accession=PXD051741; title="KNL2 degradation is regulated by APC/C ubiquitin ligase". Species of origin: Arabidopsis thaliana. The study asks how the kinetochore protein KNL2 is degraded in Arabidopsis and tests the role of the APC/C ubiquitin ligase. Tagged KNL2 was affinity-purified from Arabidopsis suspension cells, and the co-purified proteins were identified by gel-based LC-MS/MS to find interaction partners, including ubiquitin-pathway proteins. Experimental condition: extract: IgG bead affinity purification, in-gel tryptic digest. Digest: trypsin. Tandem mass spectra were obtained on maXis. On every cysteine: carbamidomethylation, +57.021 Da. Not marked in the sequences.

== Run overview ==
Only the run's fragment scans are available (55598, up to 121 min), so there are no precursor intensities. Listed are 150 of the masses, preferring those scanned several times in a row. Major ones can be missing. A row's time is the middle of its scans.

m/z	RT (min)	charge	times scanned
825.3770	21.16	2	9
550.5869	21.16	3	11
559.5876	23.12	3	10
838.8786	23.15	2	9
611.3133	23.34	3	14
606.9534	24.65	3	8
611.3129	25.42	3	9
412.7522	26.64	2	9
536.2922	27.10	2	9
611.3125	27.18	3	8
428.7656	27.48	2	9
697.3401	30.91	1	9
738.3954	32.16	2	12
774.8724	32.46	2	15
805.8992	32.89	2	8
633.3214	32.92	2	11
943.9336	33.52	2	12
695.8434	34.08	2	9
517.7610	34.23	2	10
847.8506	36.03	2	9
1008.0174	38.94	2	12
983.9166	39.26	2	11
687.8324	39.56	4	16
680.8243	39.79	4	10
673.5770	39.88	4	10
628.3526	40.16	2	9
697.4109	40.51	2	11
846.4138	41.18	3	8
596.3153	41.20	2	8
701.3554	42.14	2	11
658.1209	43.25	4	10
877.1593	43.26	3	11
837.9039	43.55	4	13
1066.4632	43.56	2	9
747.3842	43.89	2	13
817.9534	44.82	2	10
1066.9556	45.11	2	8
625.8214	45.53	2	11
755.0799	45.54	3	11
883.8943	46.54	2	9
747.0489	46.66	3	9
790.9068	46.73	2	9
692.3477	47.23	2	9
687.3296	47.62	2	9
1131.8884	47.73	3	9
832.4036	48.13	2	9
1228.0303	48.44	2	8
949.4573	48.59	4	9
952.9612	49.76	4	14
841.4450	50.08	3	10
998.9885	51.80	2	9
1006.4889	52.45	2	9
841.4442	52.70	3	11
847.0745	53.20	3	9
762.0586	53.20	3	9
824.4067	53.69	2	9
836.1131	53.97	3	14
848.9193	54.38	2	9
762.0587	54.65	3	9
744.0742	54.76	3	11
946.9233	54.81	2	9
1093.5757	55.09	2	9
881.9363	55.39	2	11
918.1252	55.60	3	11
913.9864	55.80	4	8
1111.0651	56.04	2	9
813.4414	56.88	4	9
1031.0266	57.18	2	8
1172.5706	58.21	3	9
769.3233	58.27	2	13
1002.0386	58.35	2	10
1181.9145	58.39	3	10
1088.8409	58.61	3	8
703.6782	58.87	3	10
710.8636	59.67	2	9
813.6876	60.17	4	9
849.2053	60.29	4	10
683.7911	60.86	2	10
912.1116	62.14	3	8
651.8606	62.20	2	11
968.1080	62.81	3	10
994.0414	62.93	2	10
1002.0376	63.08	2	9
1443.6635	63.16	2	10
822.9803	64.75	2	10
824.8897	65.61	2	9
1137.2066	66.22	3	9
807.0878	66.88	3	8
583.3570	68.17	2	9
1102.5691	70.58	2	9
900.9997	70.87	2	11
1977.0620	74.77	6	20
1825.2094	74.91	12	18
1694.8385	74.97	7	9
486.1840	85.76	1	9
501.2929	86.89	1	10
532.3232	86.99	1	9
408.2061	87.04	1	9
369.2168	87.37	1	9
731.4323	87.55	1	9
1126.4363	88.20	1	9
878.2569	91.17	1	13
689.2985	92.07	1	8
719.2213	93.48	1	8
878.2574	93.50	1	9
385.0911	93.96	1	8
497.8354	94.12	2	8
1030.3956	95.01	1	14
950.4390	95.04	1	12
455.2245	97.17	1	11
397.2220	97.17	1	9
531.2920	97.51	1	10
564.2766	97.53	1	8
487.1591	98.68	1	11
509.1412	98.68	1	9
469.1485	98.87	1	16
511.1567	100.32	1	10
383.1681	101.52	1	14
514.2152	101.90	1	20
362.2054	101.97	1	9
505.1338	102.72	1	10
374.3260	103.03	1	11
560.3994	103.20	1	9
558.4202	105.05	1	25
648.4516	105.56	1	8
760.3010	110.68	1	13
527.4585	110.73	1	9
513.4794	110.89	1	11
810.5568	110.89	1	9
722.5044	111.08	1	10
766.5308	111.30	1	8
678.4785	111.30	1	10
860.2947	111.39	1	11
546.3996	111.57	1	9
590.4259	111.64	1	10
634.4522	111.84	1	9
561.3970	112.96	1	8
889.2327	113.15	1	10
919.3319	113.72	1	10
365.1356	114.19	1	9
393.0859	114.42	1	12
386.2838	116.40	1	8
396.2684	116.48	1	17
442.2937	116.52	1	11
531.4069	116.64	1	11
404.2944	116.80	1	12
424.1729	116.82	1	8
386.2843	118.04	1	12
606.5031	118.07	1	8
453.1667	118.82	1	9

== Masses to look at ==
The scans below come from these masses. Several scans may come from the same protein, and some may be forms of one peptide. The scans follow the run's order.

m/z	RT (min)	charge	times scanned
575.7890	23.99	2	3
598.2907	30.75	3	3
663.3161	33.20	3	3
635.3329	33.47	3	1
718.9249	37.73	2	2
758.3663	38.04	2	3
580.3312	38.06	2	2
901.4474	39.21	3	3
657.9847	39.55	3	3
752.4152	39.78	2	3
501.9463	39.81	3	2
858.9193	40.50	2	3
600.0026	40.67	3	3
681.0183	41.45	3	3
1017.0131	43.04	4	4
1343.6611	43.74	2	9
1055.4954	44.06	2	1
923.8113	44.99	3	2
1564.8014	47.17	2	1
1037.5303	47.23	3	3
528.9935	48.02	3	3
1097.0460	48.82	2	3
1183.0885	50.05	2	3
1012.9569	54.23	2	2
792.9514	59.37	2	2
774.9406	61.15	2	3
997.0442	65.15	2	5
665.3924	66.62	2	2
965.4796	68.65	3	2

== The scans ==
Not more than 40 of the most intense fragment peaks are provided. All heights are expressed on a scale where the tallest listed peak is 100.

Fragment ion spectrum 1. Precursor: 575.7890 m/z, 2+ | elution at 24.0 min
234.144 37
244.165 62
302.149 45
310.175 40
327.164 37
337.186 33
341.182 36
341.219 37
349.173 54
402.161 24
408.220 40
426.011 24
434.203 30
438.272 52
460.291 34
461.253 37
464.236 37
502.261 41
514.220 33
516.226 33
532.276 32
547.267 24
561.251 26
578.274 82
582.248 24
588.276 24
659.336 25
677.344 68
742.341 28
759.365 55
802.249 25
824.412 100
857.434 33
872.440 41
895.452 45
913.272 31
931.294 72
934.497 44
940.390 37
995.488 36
Leading candidate: GPTAFVNESTK (prob. 99%)
Ions assigned: 327.164 (b4); 464.236 (y4); 561.251 (y5-NH3); 578.274 (y5); 659.336 (y6-H2O); 677.344 (y6); 824.412 (y7); 895.452 (y8)

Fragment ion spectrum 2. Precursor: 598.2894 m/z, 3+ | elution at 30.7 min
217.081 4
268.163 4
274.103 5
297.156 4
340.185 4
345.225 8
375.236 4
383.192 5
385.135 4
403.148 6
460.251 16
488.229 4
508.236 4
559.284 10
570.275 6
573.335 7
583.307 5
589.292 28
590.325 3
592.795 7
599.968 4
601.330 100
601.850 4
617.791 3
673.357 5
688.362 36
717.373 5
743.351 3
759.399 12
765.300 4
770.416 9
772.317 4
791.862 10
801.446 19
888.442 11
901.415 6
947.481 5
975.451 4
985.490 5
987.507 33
Leading candidate: EPEYSQEIGADLEVGR via the M+1 peak (prob. 10%) / PLGESHFSHLEPTEGR (prob. 10%)
More than one sequence is compatible with the scan.
Ions assigned (first sequence): 460.251 (y4); 573.335 (y5); 688.362 (y6); 759.399 (y7)

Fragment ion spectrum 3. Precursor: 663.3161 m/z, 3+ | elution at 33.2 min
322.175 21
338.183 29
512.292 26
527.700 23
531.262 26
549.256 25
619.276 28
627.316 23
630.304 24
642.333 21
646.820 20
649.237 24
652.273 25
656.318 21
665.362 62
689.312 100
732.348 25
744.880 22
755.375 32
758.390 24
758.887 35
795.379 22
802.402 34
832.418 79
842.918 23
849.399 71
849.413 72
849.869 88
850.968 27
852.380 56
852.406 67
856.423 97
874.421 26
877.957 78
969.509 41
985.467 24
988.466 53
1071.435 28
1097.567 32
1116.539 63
Leading candidate: GVM(+15.99)ETEEVQLTQDSLHR (prob. 90%)
Ions assigned: 512.292 (y4); 627.316 (y5); 755.375 (y6); 856.423 (y7); 969.509 (y8); 1097.567 (y9)

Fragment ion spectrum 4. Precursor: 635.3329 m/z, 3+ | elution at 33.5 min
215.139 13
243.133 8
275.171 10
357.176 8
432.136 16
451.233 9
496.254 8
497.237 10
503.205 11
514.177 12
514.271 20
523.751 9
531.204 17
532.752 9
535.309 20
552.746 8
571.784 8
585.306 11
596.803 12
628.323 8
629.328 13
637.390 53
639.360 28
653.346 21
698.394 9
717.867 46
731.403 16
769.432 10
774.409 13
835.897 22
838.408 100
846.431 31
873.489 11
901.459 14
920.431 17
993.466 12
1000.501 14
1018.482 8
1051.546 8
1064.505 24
Leading candidate: QDLIELGRPQQQTSYK (prob. 85%)
Ions assigned: 357.176 (b3); 596.803 (y10(2+)); 629.328 (precursor-H2O(3+)); 653.346 (y11(2+)); 717.867 (y12(2+)); 774.409 (y13(2+))

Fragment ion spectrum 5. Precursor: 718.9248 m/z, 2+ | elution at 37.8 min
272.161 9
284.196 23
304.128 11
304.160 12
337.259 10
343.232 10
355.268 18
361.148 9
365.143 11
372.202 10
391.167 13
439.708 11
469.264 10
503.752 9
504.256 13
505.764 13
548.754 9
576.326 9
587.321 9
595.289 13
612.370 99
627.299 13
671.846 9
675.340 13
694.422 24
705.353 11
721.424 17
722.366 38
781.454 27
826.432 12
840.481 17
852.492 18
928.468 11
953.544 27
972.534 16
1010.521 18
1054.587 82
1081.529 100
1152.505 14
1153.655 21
Leading candidate: GLLVTTASPHSLLK (prob. 99%)
Ions assigned: 284.196 (b3); 355.268 (y3-H2O); 694.422 (y6); 781.454 (y7); 840.481 (b9); 852.492 (y8); 953.544 (y9); 1054.587 (y10); 1153.655 (y11)

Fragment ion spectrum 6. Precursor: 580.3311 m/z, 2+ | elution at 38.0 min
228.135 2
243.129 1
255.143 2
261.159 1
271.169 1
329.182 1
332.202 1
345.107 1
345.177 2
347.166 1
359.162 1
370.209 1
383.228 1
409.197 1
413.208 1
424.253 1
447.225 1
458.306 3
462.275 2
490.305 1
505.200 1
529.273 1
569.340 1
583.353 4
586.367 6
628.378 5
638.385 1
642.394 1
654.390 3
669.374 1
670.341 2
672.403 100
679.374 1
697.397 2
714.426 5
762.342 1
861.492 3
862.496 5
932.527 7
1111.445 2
Leading candidate: AGVAFQQGLIR (prob. 99%)
Ions assigned: 228.135 (b3); 458.306 (y4); 569.340 (y5-NH3); 586.367 (y5); 697.397 (y6-NH3); 714.426 (y6); 861.492 (y7); 932.527 (y8)

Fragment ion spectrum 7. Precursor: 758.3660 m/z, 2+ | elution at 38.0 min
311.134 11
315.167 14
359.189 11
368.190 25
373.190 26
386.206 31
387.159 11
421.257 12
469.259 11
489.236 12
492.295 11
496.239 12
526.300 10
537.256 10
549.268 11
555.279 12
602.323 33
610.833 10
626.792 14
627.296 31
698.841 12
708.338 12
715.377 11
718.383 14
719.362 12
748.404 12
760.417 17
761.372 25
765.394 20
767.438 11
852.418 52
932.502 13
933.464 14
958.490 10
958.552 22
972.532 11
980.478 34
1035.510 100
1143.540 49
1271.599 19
Leading candidate: IMQYQSYIEQGR (prob. 99%)
Ions assigned: 373.190 (b3); 489.236 (y4); 602.323 (y5); 627.296 (y10-H2O(2+)); 765.394 (y6); 852.418 (y7); 980.478 (y8); 1143.540 (y9); 1271.599 (y10)

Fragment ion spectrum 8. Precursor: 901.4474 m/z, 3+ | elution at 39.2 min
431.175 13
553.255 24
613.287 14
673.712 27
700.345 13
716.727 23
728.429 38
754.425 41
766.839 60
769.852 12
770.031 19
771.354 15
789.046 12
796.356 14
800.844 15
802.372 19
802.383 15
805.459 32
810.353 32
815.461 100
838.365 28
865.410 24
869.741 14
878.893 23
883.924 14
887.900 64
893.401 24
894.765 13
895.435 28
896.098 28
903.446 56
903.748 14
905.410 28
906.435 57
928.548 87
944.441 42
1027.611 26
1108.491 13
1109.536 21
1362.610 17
Leading candidate: none found

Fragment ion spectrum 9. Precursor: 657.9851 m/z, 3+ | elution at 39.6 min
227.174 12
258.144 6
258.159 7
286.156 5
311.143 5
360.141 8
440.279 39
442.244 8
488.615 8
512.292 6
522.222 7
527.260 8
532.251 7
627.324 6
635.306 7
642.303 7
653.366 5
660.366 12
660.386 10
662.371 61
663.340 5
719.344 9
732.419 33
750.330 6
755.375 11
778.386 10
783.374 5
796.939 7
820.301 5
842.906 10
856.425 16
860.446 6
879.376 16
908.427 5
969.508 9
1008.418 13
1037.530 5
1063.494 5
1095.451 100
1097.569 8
Compared with scan 3, the neutral mass is about 15.99 Da lighter. Recurring here: scan 3's y4, y5, y6, y7, y8 and y9.
Leading candidate: GVMETEEVQLTQDSLHR (prob. 99%)
Ions assigned: 512.292 (y4); 627.324 (y5); 663.340 (y11(2+)); 719.344 (y12-NH3(2+)); 755.375 (y6); 778.386 (y13(2+)); 842.906 (y14(2+)); 856.425 (y7); 908.427 (y15(2+)); 969.508 (y8); 1097.569 (y9)

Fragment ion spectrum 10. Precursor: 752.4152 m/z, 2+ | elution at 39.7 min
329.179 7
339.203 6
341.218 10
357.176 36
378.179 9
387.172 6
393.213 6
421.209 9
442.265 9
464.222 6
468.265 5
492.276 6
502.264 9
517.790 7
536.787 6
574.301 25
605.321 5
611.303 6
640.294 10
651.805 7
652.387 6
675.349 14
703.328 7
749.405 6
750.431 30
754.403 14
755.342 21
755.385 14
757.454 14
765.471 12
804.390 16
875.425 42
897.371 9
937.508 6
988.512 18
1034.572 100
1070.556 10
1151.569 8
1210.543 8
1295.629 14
Leading candidate: LDQLPGDIAIGHVR (prob. 90%)
Ions assigned: 329.179 (a3); 339.203 (internal QLP); 357.176 (b3); 468.265 (y4); 517.790 (y10(2+)); 652.387 (y6); 765.471 (y7); 1034.572 (y10)

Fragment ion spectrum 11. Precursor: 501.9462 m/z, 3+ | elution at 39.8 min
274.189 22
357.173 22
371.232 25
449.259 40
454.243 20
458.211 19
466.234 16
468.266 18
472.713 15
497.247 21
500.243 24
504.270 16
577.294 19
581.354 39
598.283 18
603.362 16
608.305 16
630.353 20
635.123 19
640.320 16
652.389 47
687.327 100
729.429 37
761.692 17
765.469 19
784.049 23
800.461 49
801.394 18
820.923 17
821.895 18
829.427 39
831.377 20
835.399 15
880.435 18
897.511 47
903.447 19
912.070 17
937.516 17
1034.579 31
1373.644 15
The same neutral mass as scan 10, in a different charge state and at about the same time. Recurring here: that scan's b3, y4, y6, y7 and y10.
Leading candidate: LDQLPGDIAIGHVR (prob. 99%)
Ions assigned: 274.189 (y2); 357.173 (b3); 468.266 (y4); 581.354 (y5); 652.389 (y6); 765.469 (y7); 937.516 (y9); 1034.579 (y10)

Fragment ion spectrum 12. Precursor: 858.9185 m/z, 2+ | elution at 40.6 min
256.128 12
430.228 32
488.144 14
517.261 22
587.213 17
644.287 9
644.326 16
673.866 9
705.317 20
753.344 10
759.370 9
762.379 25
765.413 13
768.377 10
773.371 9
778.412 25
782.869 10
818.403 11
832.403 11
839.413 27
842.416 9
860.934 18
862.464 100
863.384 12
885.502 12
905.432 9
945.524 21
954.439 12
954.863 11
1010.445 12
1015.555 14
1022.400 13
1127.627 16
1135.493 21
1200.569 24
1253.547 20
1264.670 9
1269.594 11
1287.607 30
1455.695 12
Leading candidate: DKSEAIDNDVISPAVGS (prob. 90%)
Ions assigned: 256.128 (internal SPA); 430.228 (y5); 517.261 (y6); 644.326 (b6); 1200.569 (b11); 1269.594 (b12-H2O); 1287.607 (b12); 1455.695 (b14)

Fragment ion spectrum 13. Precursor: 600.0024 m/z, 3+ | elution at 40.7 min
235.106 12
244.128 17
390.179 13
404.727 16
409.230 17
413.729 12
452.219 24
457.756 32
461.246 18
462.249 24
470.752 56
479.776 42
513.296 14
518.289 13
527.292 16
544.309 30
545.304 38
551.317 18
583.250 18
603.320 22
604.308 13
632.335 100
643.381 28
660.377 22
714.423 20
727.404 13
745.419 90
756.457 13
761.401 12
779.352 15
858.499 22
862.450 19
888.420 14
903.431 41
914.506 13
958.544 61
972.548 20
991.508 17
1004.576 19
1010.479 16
Leading candidate: ELVHPIHNLLSGELAR (prob. 90%)
Ions assigned: 404.727 (b7-H2O(2+)); 413.729 (b7(2+)); 461.246 (b4-H2O); 462.249 (b8-NH3(2+)); 470.752 (b8(2+)); 518.289 (b9-H2O(2+)); 527.292 (b9(2+)); 545.304 (y5); 632.335 (y6); 660.377 (y12(2+)); 727.404 (y7-H2O); 745.419 (y7); 858.499 (y8); 972.548 (y9)

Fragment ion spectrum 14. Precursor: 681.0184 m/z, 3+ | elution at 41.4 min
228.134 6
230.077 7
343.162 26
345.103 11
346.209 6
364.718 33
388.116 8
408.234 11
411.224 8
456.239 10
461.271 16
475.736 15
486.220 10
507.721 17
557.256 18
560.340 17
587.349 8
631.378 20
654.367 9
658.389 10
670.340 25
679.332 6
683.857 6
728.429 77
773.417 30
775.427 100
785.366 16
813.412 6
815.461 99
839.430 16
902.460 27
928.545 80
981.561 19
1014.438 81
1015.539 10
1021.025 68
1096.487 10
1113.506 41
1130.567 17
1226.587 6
Leading candidate: (+26.02)-DKSEAIDNDVISPAVGSGIK (prob. 55%)
Ions assigned: 228.134 (internal AVG); 230.077 (internal DN); 343.162 (internal IDN); 345.103 (internal DND); 364.718 (y8(2+)); 408.234 (y9(2+)); 461.271 (y5); 486.220 (b4); 507.721 (b9(2+)); 557.256 (b5); 560.340 (y6); 631.378 (y7); 670.340 (b6); 728.429 (y8); 785.366 (b7); 815.461 (y9); 928.545 (y10); 1014.438 (b9); 1021.025 (precursor(2+)); 1096.487 (b10-NH3); 1113.506 (b10); 1226.587 (b11)

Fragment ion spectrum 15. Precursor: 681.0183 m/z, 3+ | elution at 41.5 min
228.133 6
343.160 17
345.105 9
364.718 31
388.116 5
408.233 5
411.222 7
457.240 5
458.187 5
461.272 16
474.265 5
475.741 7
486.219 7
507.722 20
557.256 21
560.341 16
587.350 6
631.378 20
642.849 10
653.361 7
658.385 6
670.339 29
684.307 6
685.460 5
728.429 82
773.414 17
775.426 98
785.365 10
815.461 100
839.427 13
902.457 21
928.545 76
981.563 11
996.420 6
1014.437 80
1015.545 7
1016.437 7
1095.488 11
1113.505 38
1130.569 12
Leading candidate: (+26.02)-DKSEAIDNDVISPAVGSGIK (prob. 65%)
Ions assigned: 228.133 (internal AVG); 343.160 (internal IDN); 345.105 (internal DND); 364.718 (y8(2+)); 408.233 (y9(2+)); 458.187 (internal IDND); 461.272 (y5); 486.219 (b4); 507.722 (b9(2+)); 557.256 (b5); 560.341 (y6); 631.378 (y7); 670.339 (b6); 728.429 (y8); 785.365 (b7); 815.461 (y9); 928.545 (y10); 996.420 (b9-H2O); 1014.437 (b9); 1095.488 (b10-H2O); 1113.505 (b10)

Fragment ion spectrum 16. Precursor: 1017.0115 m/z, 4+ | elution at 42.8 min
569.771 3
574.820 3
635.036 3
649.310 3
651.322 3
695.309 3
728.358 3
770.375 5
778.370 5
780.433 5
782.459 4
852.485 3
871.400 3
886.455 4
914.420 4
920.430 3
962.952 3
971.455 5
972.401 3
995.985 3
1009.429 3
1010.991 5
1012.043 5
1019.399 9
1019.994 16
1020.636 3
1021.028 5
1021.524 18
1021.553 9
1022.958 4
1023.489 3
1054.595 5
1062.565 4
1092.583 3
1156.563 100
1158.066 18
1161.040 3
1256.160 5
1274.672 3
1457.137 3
Leading candidate: HTGADNVDKVTSASATGESLTSEQQNGLLVTTASPHSLLK (prob. 60%)
Ions assigned: 569.771 (b11(2+)); 695.309 (b7); 778.370 (b16(2+)); 852.485 (y8); 871.400 (b18(2+)); 962.952 (b20-NH3(2+)); 971.455 (b20(2+)); 1012.043 (y19(2+)); 1054.595 (y10); 1062.565 (y20(2+))

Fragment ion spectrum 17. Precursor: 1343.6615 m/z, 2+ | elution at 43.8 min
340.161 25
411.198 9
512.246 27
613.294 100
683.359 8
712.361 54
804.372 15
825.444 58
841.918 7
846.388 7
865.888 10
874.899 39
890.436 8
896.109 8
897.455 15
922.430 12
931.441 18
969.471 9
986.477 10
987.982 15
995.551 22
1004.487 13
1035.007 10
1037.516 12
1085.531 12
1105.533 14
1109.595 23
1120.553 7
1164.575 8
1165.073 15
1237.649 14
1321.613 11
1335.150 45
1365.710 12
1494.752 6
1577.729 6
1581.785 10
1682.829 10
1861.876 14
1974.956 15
Leading candidate: VTSASATGESLTSEQQNGLLVTTASPH (prob. 99%)
Ions assigned: 340.161 (y3); 411.198 (y4); 512.246 (y5); 613.294 (y6); 683.359 (y13(2+)); 712.361 (y7); 804.372 (b9); 825.444 (y8); 841.918 (y16(2+)); 986.477 (b11-H2O); 995.551 (y10); 1004.487 (b11); 1035.007 (y20(2+)); 1085.531 (y21(2+)); 1105.533 (b12); 1109.595 (y11); 1164.575 (y23(2+)); 1165.073 (y23(2+) 13C); 1237.649 (y12); 1321.613 (b14); 1335.150 (precursor-NH3(2+)); 1365.710 (y13); 1494.752 (y14); 1577.729 (b16); 1581.785 (y15); 1682.829 (y16); 1861.876 (b19); 1974.956 (b20)

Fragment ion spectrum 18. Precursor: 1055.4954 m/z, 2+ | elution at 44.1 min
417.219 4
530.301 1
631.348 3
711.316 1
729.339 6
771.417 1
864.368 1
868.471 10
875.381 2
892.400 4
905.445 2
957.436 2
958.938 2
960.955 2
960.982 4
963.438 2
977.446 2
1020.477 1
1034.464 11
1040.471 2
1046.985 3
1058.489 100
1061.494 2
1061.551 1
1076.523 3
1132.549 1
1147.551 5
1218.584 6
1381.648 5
Leading candidate: VEGTDNIYALGDCATINQR (prob. 90%)
Ions assigned: 417.219 (y3); 530.301 (y4); 631.348 (y5); 729.339 (b7); 875.381 (b8-NH3); 892.400 (b8); 963.438 (b9); 977.446 (y8); 1034.464 (y9); 1046.985 (precursor-NH3(2+)); 1076.523 (b10); 1147.551 (y10); 1218.584 (y11); 1381.648 (y12)

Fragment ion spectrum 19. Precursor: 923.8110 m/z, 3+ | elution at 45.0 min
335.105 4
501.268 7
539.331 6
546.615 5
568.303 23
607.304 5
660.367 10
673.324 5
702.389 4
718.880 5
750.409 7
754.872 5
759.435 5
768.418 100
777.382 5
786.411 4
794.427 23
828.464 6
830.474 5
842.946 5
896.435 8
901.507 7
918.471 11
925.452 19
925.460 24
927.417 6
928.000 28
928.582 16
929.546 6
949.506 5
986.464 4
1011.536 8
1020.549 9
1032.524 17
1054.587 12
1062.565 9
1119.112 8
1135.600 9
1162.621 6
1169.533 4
Leading candidate: SATGESLTSEQQNGLLVTTASPHSLLK (prob. 60%)
Ions assigned: 1054.587 (y10); 1062.565 (y20(2+)); 1119.112 (y21(2+)); 1162.621 (y22(2+))

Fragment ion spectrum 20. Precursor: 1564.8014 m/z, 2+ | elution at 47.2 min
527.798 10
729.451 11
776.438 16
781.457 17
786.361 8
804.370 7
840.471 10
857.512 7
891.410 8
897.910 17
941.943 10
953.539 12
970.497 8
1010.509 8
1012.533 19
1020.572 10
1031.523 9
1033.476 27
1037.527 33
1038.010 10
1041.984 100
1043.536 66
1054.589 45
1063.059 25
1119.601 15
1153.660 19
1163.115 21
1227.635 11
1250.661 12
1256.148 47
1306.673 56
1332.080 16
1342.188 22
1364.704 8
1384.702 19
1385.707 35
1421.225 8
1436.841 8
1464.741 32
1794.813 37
Relative to scan 17, the neutral mass is about 442.28 Da heavier. The peaks in common include that scan's b9. Shifted by that mass, divided by the ion's charge: that scan's y16(2+) to 1063.059 (y20(2+) here), y20(2+) to 1256.148 (y24(2+) here), y21(2+) to 1306.673 (y25(2+) here), y23(2+) to 1385.707 (y27(2+) here).
Leading candidate: VTSASATGESLTSEQQN(+0.98)GLLVTTASPHSLLK (prob. 80%)
Ions assigned: 776.438 (y15(2+)); 781.457 (y7); 786.361 (b9-H2O); 804.370 (b9); 840.471 (y16(2+)); 891.410 (b10); 953.539 (y9); 1012.533 (y19(2+)); 1054.589 (y10); 1063.059 (y20(2+)); 1119.601 (y21(2+)); 1153.660 (y11); 1163.115 (y22(2+)); 1227.635 (y23(2+)); 1256.148 (y24(2+)); 1306.673 (y25(2+)); 1342.188 (y26(2+)); 1385.707 (y27(2+)); 1421.225 (y28(2+)); 1436.841 (y14); 1464.741 (y29(2+))

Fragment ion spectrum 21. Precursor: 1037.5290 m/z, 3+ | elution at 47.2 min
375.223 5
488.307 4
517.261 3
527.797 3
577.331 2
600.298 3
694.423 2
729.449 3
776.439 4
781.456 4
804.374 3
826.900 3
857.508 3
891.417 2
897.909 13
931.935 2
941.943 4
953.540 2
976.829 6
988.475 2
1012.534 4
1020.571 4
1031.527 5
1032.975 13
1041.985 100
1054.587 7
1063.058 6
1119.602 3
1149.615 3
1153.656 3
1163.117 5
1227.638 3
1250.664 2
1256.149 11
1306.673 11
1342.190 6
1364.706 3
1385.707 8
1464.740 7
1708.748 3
Leading candidate: VTSASATGESLTSEQQN(-17.03)GLLVTTASPHSLLK (prob. 30%)
Ions assigned: 517.261 (b6); 527.797 (y10(2+)); 577.331 (y11(2+)); 600.298 (b7-H2O); 694.423 (y6); 781.456 (y7); 804.374 (b9); 953.540 (y9); 1031.527 (precursor-H2O(3+)); 1054.587 (y10); 1153.656 (y11)

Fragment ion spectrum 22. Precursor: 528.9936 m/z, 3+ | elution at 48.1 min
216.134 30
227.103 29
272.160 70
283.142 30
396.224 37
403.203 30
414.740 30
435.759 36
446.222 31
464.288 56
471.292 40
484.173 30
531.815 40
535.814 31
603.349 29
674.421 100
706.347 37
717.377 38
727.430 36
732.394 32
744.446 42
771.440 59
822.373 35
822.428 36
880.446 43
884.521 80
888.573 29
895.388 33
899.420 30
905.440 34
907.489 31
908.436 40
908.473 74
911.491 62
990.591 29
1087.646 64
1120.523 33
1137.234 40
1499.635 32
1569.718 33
Leading candidate: LASLLPTSKPIFLGK (prob. 90%)
Ions assigned: 272.160 (b3); 464.288 (y4); 471.292 (internal PIFL); 535.814 (y10-NH3(2+)); 674.421 (y6); 990.591 (y9); 1087.646 (y10)

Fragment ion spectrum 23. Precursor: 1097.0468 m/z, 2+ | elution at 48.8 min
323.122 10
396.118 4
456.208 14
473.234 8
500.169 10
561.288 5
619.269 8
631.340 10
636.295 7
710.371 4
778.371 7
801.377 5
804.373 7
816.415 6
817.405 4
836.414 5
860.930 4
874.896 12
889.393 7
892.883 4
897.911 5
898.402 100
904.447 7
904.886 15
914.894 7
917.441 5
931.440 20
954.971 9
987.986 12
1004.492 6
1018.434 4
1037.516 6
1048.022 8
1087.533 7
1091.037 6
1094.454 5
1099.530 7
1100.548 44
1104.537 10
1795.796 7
Leading candidate: VTSASATGESLTSEQQNGLLVT (prob. 60%)
Ions assigned: 804.373 (b9); 1004.492 (b11); 1087.533 (b12-H2O)

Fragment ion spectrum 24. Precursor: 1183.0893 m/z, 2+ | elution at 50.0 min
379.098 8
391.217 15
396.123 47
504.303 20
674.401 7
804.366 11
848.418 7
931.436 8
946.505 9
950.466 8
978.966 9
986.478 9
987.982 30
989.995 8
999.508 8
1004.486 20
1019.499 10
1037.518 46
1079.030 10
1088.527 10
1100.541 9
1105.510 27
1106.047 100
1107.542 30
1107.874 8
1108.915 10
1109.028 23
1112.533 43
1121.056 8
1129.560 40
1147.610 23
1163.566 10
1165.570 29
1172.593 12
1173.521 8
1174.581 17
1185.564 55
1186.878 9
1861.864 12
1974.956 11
Compared with scan 17, this peptide measures about 321.14 Da lighter. Shared peaks include scan 17's b9, b11, b19 and b20. Shifted by that mass: that scan's y7 to 391.217 (y4 here), y8 to 504.303 (y5 here), y10 to 674.401 (y7 here).
Leading candidate: VTSASATGESLTSEQQNGLLVTTA (prob. 60%)
Ions assigned: 391.217 (y4); 504.303 (y5); 674.401 (y7); 804.366 (b9); 986.478 (b11-H2O); 1004.486 (b11); 1174.581 (precursor-NH3(2+)); 1861.864 (b19); 1974.956 (b20)

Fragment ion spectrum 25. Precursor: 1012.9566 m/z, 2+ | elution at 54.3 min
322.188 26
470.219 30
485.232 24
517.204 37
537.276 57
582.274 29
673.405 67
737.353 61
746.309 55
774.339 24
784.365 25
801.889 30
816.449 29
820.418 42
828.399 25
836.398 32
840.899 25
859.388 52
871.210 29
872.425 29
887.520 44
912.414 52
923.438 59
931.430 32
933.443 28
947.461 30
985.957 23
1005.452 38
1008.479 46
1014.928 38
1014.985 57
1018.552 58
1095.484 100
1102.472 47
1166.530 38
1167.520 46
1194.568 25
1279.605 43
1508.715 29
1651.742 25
Leading candidate: WSGADTQLAGDWAESQFR (prob. 90%)
Ions assigned: 322.188 (y2); 517.204 (b5); 537.276 (y4); 737.353 (y6); 746.309 (b7); 859.388 (b8); 912.414 (b9-H2O); 923.438 (y7); 1095.484 (y9); 1102.472 (b11); 1166.530 (y10); 1279.605 (y11); 1508.715 (y13)

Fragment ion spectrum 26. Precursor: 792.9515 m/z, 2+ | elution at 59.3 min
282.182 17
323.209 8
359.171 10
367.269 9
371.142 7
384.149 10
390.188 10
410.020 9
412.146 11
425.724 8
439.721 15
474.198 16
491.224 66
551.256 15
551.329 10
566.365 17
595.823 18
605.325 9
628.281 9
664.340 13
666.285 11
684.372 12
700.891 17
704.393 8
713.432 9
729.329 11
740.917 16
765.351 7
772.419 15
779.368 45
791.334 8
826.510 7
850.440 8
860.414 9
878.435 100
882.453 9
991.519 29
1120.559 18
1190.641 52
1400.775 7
Leading candidate: LAPLPFELVTSAAQK (prob. 90%)
Ions assigned: 282.182 (b3); 595.823 (y11(2+)); 605.325 (y6); 700.891 (y13(2+)); 704.393 (y7); 1190.641 (y11); 1400.775 (y13)

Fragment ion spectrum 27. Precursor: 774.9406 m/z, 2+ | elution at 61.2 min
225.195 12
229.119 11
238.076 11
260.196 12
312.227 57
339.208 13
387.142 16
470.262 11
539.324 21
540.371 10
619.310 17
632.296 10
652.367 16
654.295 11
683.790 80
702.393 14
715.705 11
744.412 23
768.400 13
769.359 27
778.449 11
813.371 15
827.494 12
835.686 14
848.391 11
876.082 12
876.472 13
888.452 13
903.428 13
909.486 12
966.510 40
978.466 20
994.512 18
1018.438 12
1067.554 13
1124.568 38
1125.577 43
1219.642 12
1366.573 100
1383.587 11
Leading candidate: VVLLGTGWAGTSFLK (prob. 99%)
Ions assigned: 260.196 (y2); 312.227 (b3); 652.367 (y6); 909.486 (y8); 966.510 (y9); 1067.554 (y10); 1124.568 (y11); 1125.577 (y11 13C); 1219.642 (y12-H2O)

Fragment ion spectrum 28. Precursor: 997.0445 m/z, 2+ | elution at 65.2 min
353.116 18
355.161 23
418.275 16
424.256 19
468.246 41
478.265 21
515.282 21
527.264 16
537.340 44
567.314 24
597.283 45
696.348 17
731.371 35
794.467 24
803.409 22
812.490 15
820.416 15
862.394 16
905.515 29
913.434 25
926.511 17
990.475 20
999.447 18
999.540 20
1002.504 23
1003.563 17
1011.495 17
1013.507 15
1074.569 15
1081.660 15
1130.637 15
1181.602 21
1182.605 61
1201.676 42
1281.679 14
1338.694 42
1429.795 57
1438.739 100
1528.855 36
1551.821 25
Leading candidate: VLQTITGVGLVSEVFSESK (prob. 90%)
Ions assigned: 424.256 (b4-H2O); 537.340 (b5-H2O); 597.283 (y5); 696.348 (y6); 794.467 (b8-H2O); 812.490 (b8); 1011.495 (y9); 1081.660 (b11); 1181.602 (y11); 1438.739 (y14); 1551.821 (y15)

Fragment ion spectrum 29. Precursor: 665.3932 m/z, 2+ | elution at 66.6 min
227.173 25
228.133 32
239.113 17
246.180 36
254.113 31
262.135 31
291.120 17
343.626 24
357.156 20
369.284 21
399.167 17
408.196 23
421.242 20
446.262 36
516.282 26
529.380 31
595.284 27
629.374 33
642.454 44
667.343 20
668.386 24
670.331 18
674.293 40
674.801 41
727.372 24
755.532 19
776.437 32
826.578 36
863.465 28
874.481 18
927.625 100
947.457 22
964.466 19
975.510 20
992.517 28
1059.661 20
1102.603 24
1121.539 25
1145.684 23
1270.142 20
Leading candidate: SPSMTAILLGLVK (prob. 99%)
Ions assigned: 246.180 (y2); 254.113 (b3-H2O); 529.380 (y5); 642.454 (y6); 670.331 (b7-H2O); 755.532 (y7); 826.578 (y8); 927.625 (y9); 1145.684 (y11)

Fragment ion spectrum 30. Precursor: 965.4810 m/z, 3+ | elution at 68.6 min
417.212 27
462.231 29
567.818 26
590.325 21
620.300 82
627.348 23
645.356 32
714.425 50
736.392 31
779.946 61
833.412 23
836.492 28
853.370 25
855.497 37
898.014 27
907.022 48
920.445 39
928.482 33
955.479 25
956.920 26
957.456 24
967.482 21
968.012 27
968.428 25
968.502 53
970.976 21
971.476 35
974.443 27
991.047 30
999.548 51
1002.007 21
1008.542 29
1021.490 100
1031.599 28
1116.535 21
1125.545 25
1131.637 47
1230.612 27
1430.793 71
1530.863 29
Leading candidate: SISFPLPLPSDFPSSSTITSNVSADTAR (prob. 90%)
Ions assigned: 417.212 (y8(2+)); 462.231 (y4); 620.300 (y6); 627.348 (b6-H2O); 645.356 (b6); 833.412 (y8); 855.497 (b8); 920.445 (y9); 1021.490 (y10); 1116.535 (y22-H2O(2+)); 1125.545 (y22(2+)); 1230.612 (y24(2+))

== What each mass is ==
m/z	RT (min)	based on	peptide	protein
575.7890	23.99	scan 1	GPTAFVNESTK	DGS1
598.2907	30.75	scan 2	EPEYSQEIGADLEVGR via the M+1 peak (only a guess)	-
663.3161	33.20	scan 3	GVM(+15.99)ETEEVQLTQDSLHR	DGS1
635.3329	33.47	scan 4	QDLIELGRPQQQTSYK	DGS1
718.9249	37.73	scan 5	GLLVTTASPHSLLK	KNL2
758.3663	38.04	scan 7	IMQYQSYIEQGR	DGS1
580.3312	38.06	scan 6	AGVAFQQGLIR	ASE2
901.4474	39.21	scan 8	unlabelled	-
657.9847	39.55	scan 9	GVMETEEVQLTQDSLHR	DGS1
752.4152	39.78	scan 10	LDQLPGDIAIGHVR	ASE2
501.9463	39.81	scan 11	LDQLPGDIAIGHVR	ASE2
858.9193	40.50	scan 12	DKSEAIDNDVISPAVGS	KNL2
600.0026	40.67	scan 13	ELVHPIHNLLSGELAR	DGS1
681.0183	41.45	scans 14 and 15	(+26.02)-DKSEAIDNDVISPAVGSGIK (uncertain)	KNL2, if the peptide is right
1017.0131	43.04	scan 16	HTGADNVDKVTSASATGESLTSEQQNGLLVTTASPHSLLK (uncertain)	KNL2, if the peptide is right
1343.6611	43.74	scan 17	VTSASATGESLTSEQQNGLLVTTASPH	KNL2
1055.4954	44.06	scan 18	VEGTDNIYALGDCATINQR	NDB2
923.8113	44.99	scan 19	SATGESLTSEQQNGLLVTTASPHSLLK (uncertain)	KNL2, if the peptide is right
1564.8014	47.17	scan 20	VTSASATGESLTSEQQN(+0.98)GLLVTTASPHSLLK (uncertain)	KNL2, if the peptide is right
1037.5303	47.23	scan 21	VTSASATGESLTSEQQN(-17.03)GLLVTTASPHSLLK (only a guess)	KNL2, if the peptide is right
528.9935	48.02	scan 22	LASLLPTSKPIFLGK	DGS1
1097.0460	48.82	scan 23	VTSASATGESLTSEQQNGLLVT (uncertain)	KNL2, if the peptide is right
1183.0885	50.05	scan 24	VTSASATGESLTSEQQNGLLVTTA (uncertain)	KNL2, if the peptide is right
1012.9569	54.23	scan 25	WSGADTQLAGDWAESQFR	GYF domain-containing protein (A0A5S9W2N9)
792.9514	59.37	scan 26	LAPLPFELVTSAAQK	SCD2
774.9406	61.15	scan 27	VVLLGTGWAGTSFLK	NDB2
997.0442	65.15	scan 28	VLQTITGVGLVSEVFSESK	ASE2
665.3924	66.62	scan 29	SPSMTAILLGLVK	ALF4
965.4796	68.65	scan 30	SISFPLPLPSDFPSSSTITSNVSADTAR	DGS1

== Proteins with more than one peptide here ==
- Scans 1, 3, 4, 7, 9, 13, 22 and 30: 7 peptides of Protein DGS1, mitochondrial (DGS1, Q8GUK1). These scans cover residues 34-48, 62-89, 135-145, 371-387, 421-436, 518-529 and 566-581 of its 602 residues.
- Scans 5, 12 and 17: 3 peptides of Kinetochore-associated protein KNL-2 homolog (KNL2, F4KCE9). These scans cover residues 273-289 and 302-332 of its 598 residues. Scans 14, 15, 16, 19, 20, 21, 23 and 24 may belong here too.
- Scans 6, 10, 11 and 28: 3 peptides of Amidophosphoribosyltransferase 2, chloroplastic (ASE2, Q9STG9). These scans cover residues 127-159 and 382-392 of its 561 residues.
- Scans 18 and 27: 2 peptides of External alternative NAD(P)H-ubiquinone oxidoreductase B2, mitochondrial (NDB2, Q94BV7). These scans cover residues 61-75 and 360-378 of its 582 residues.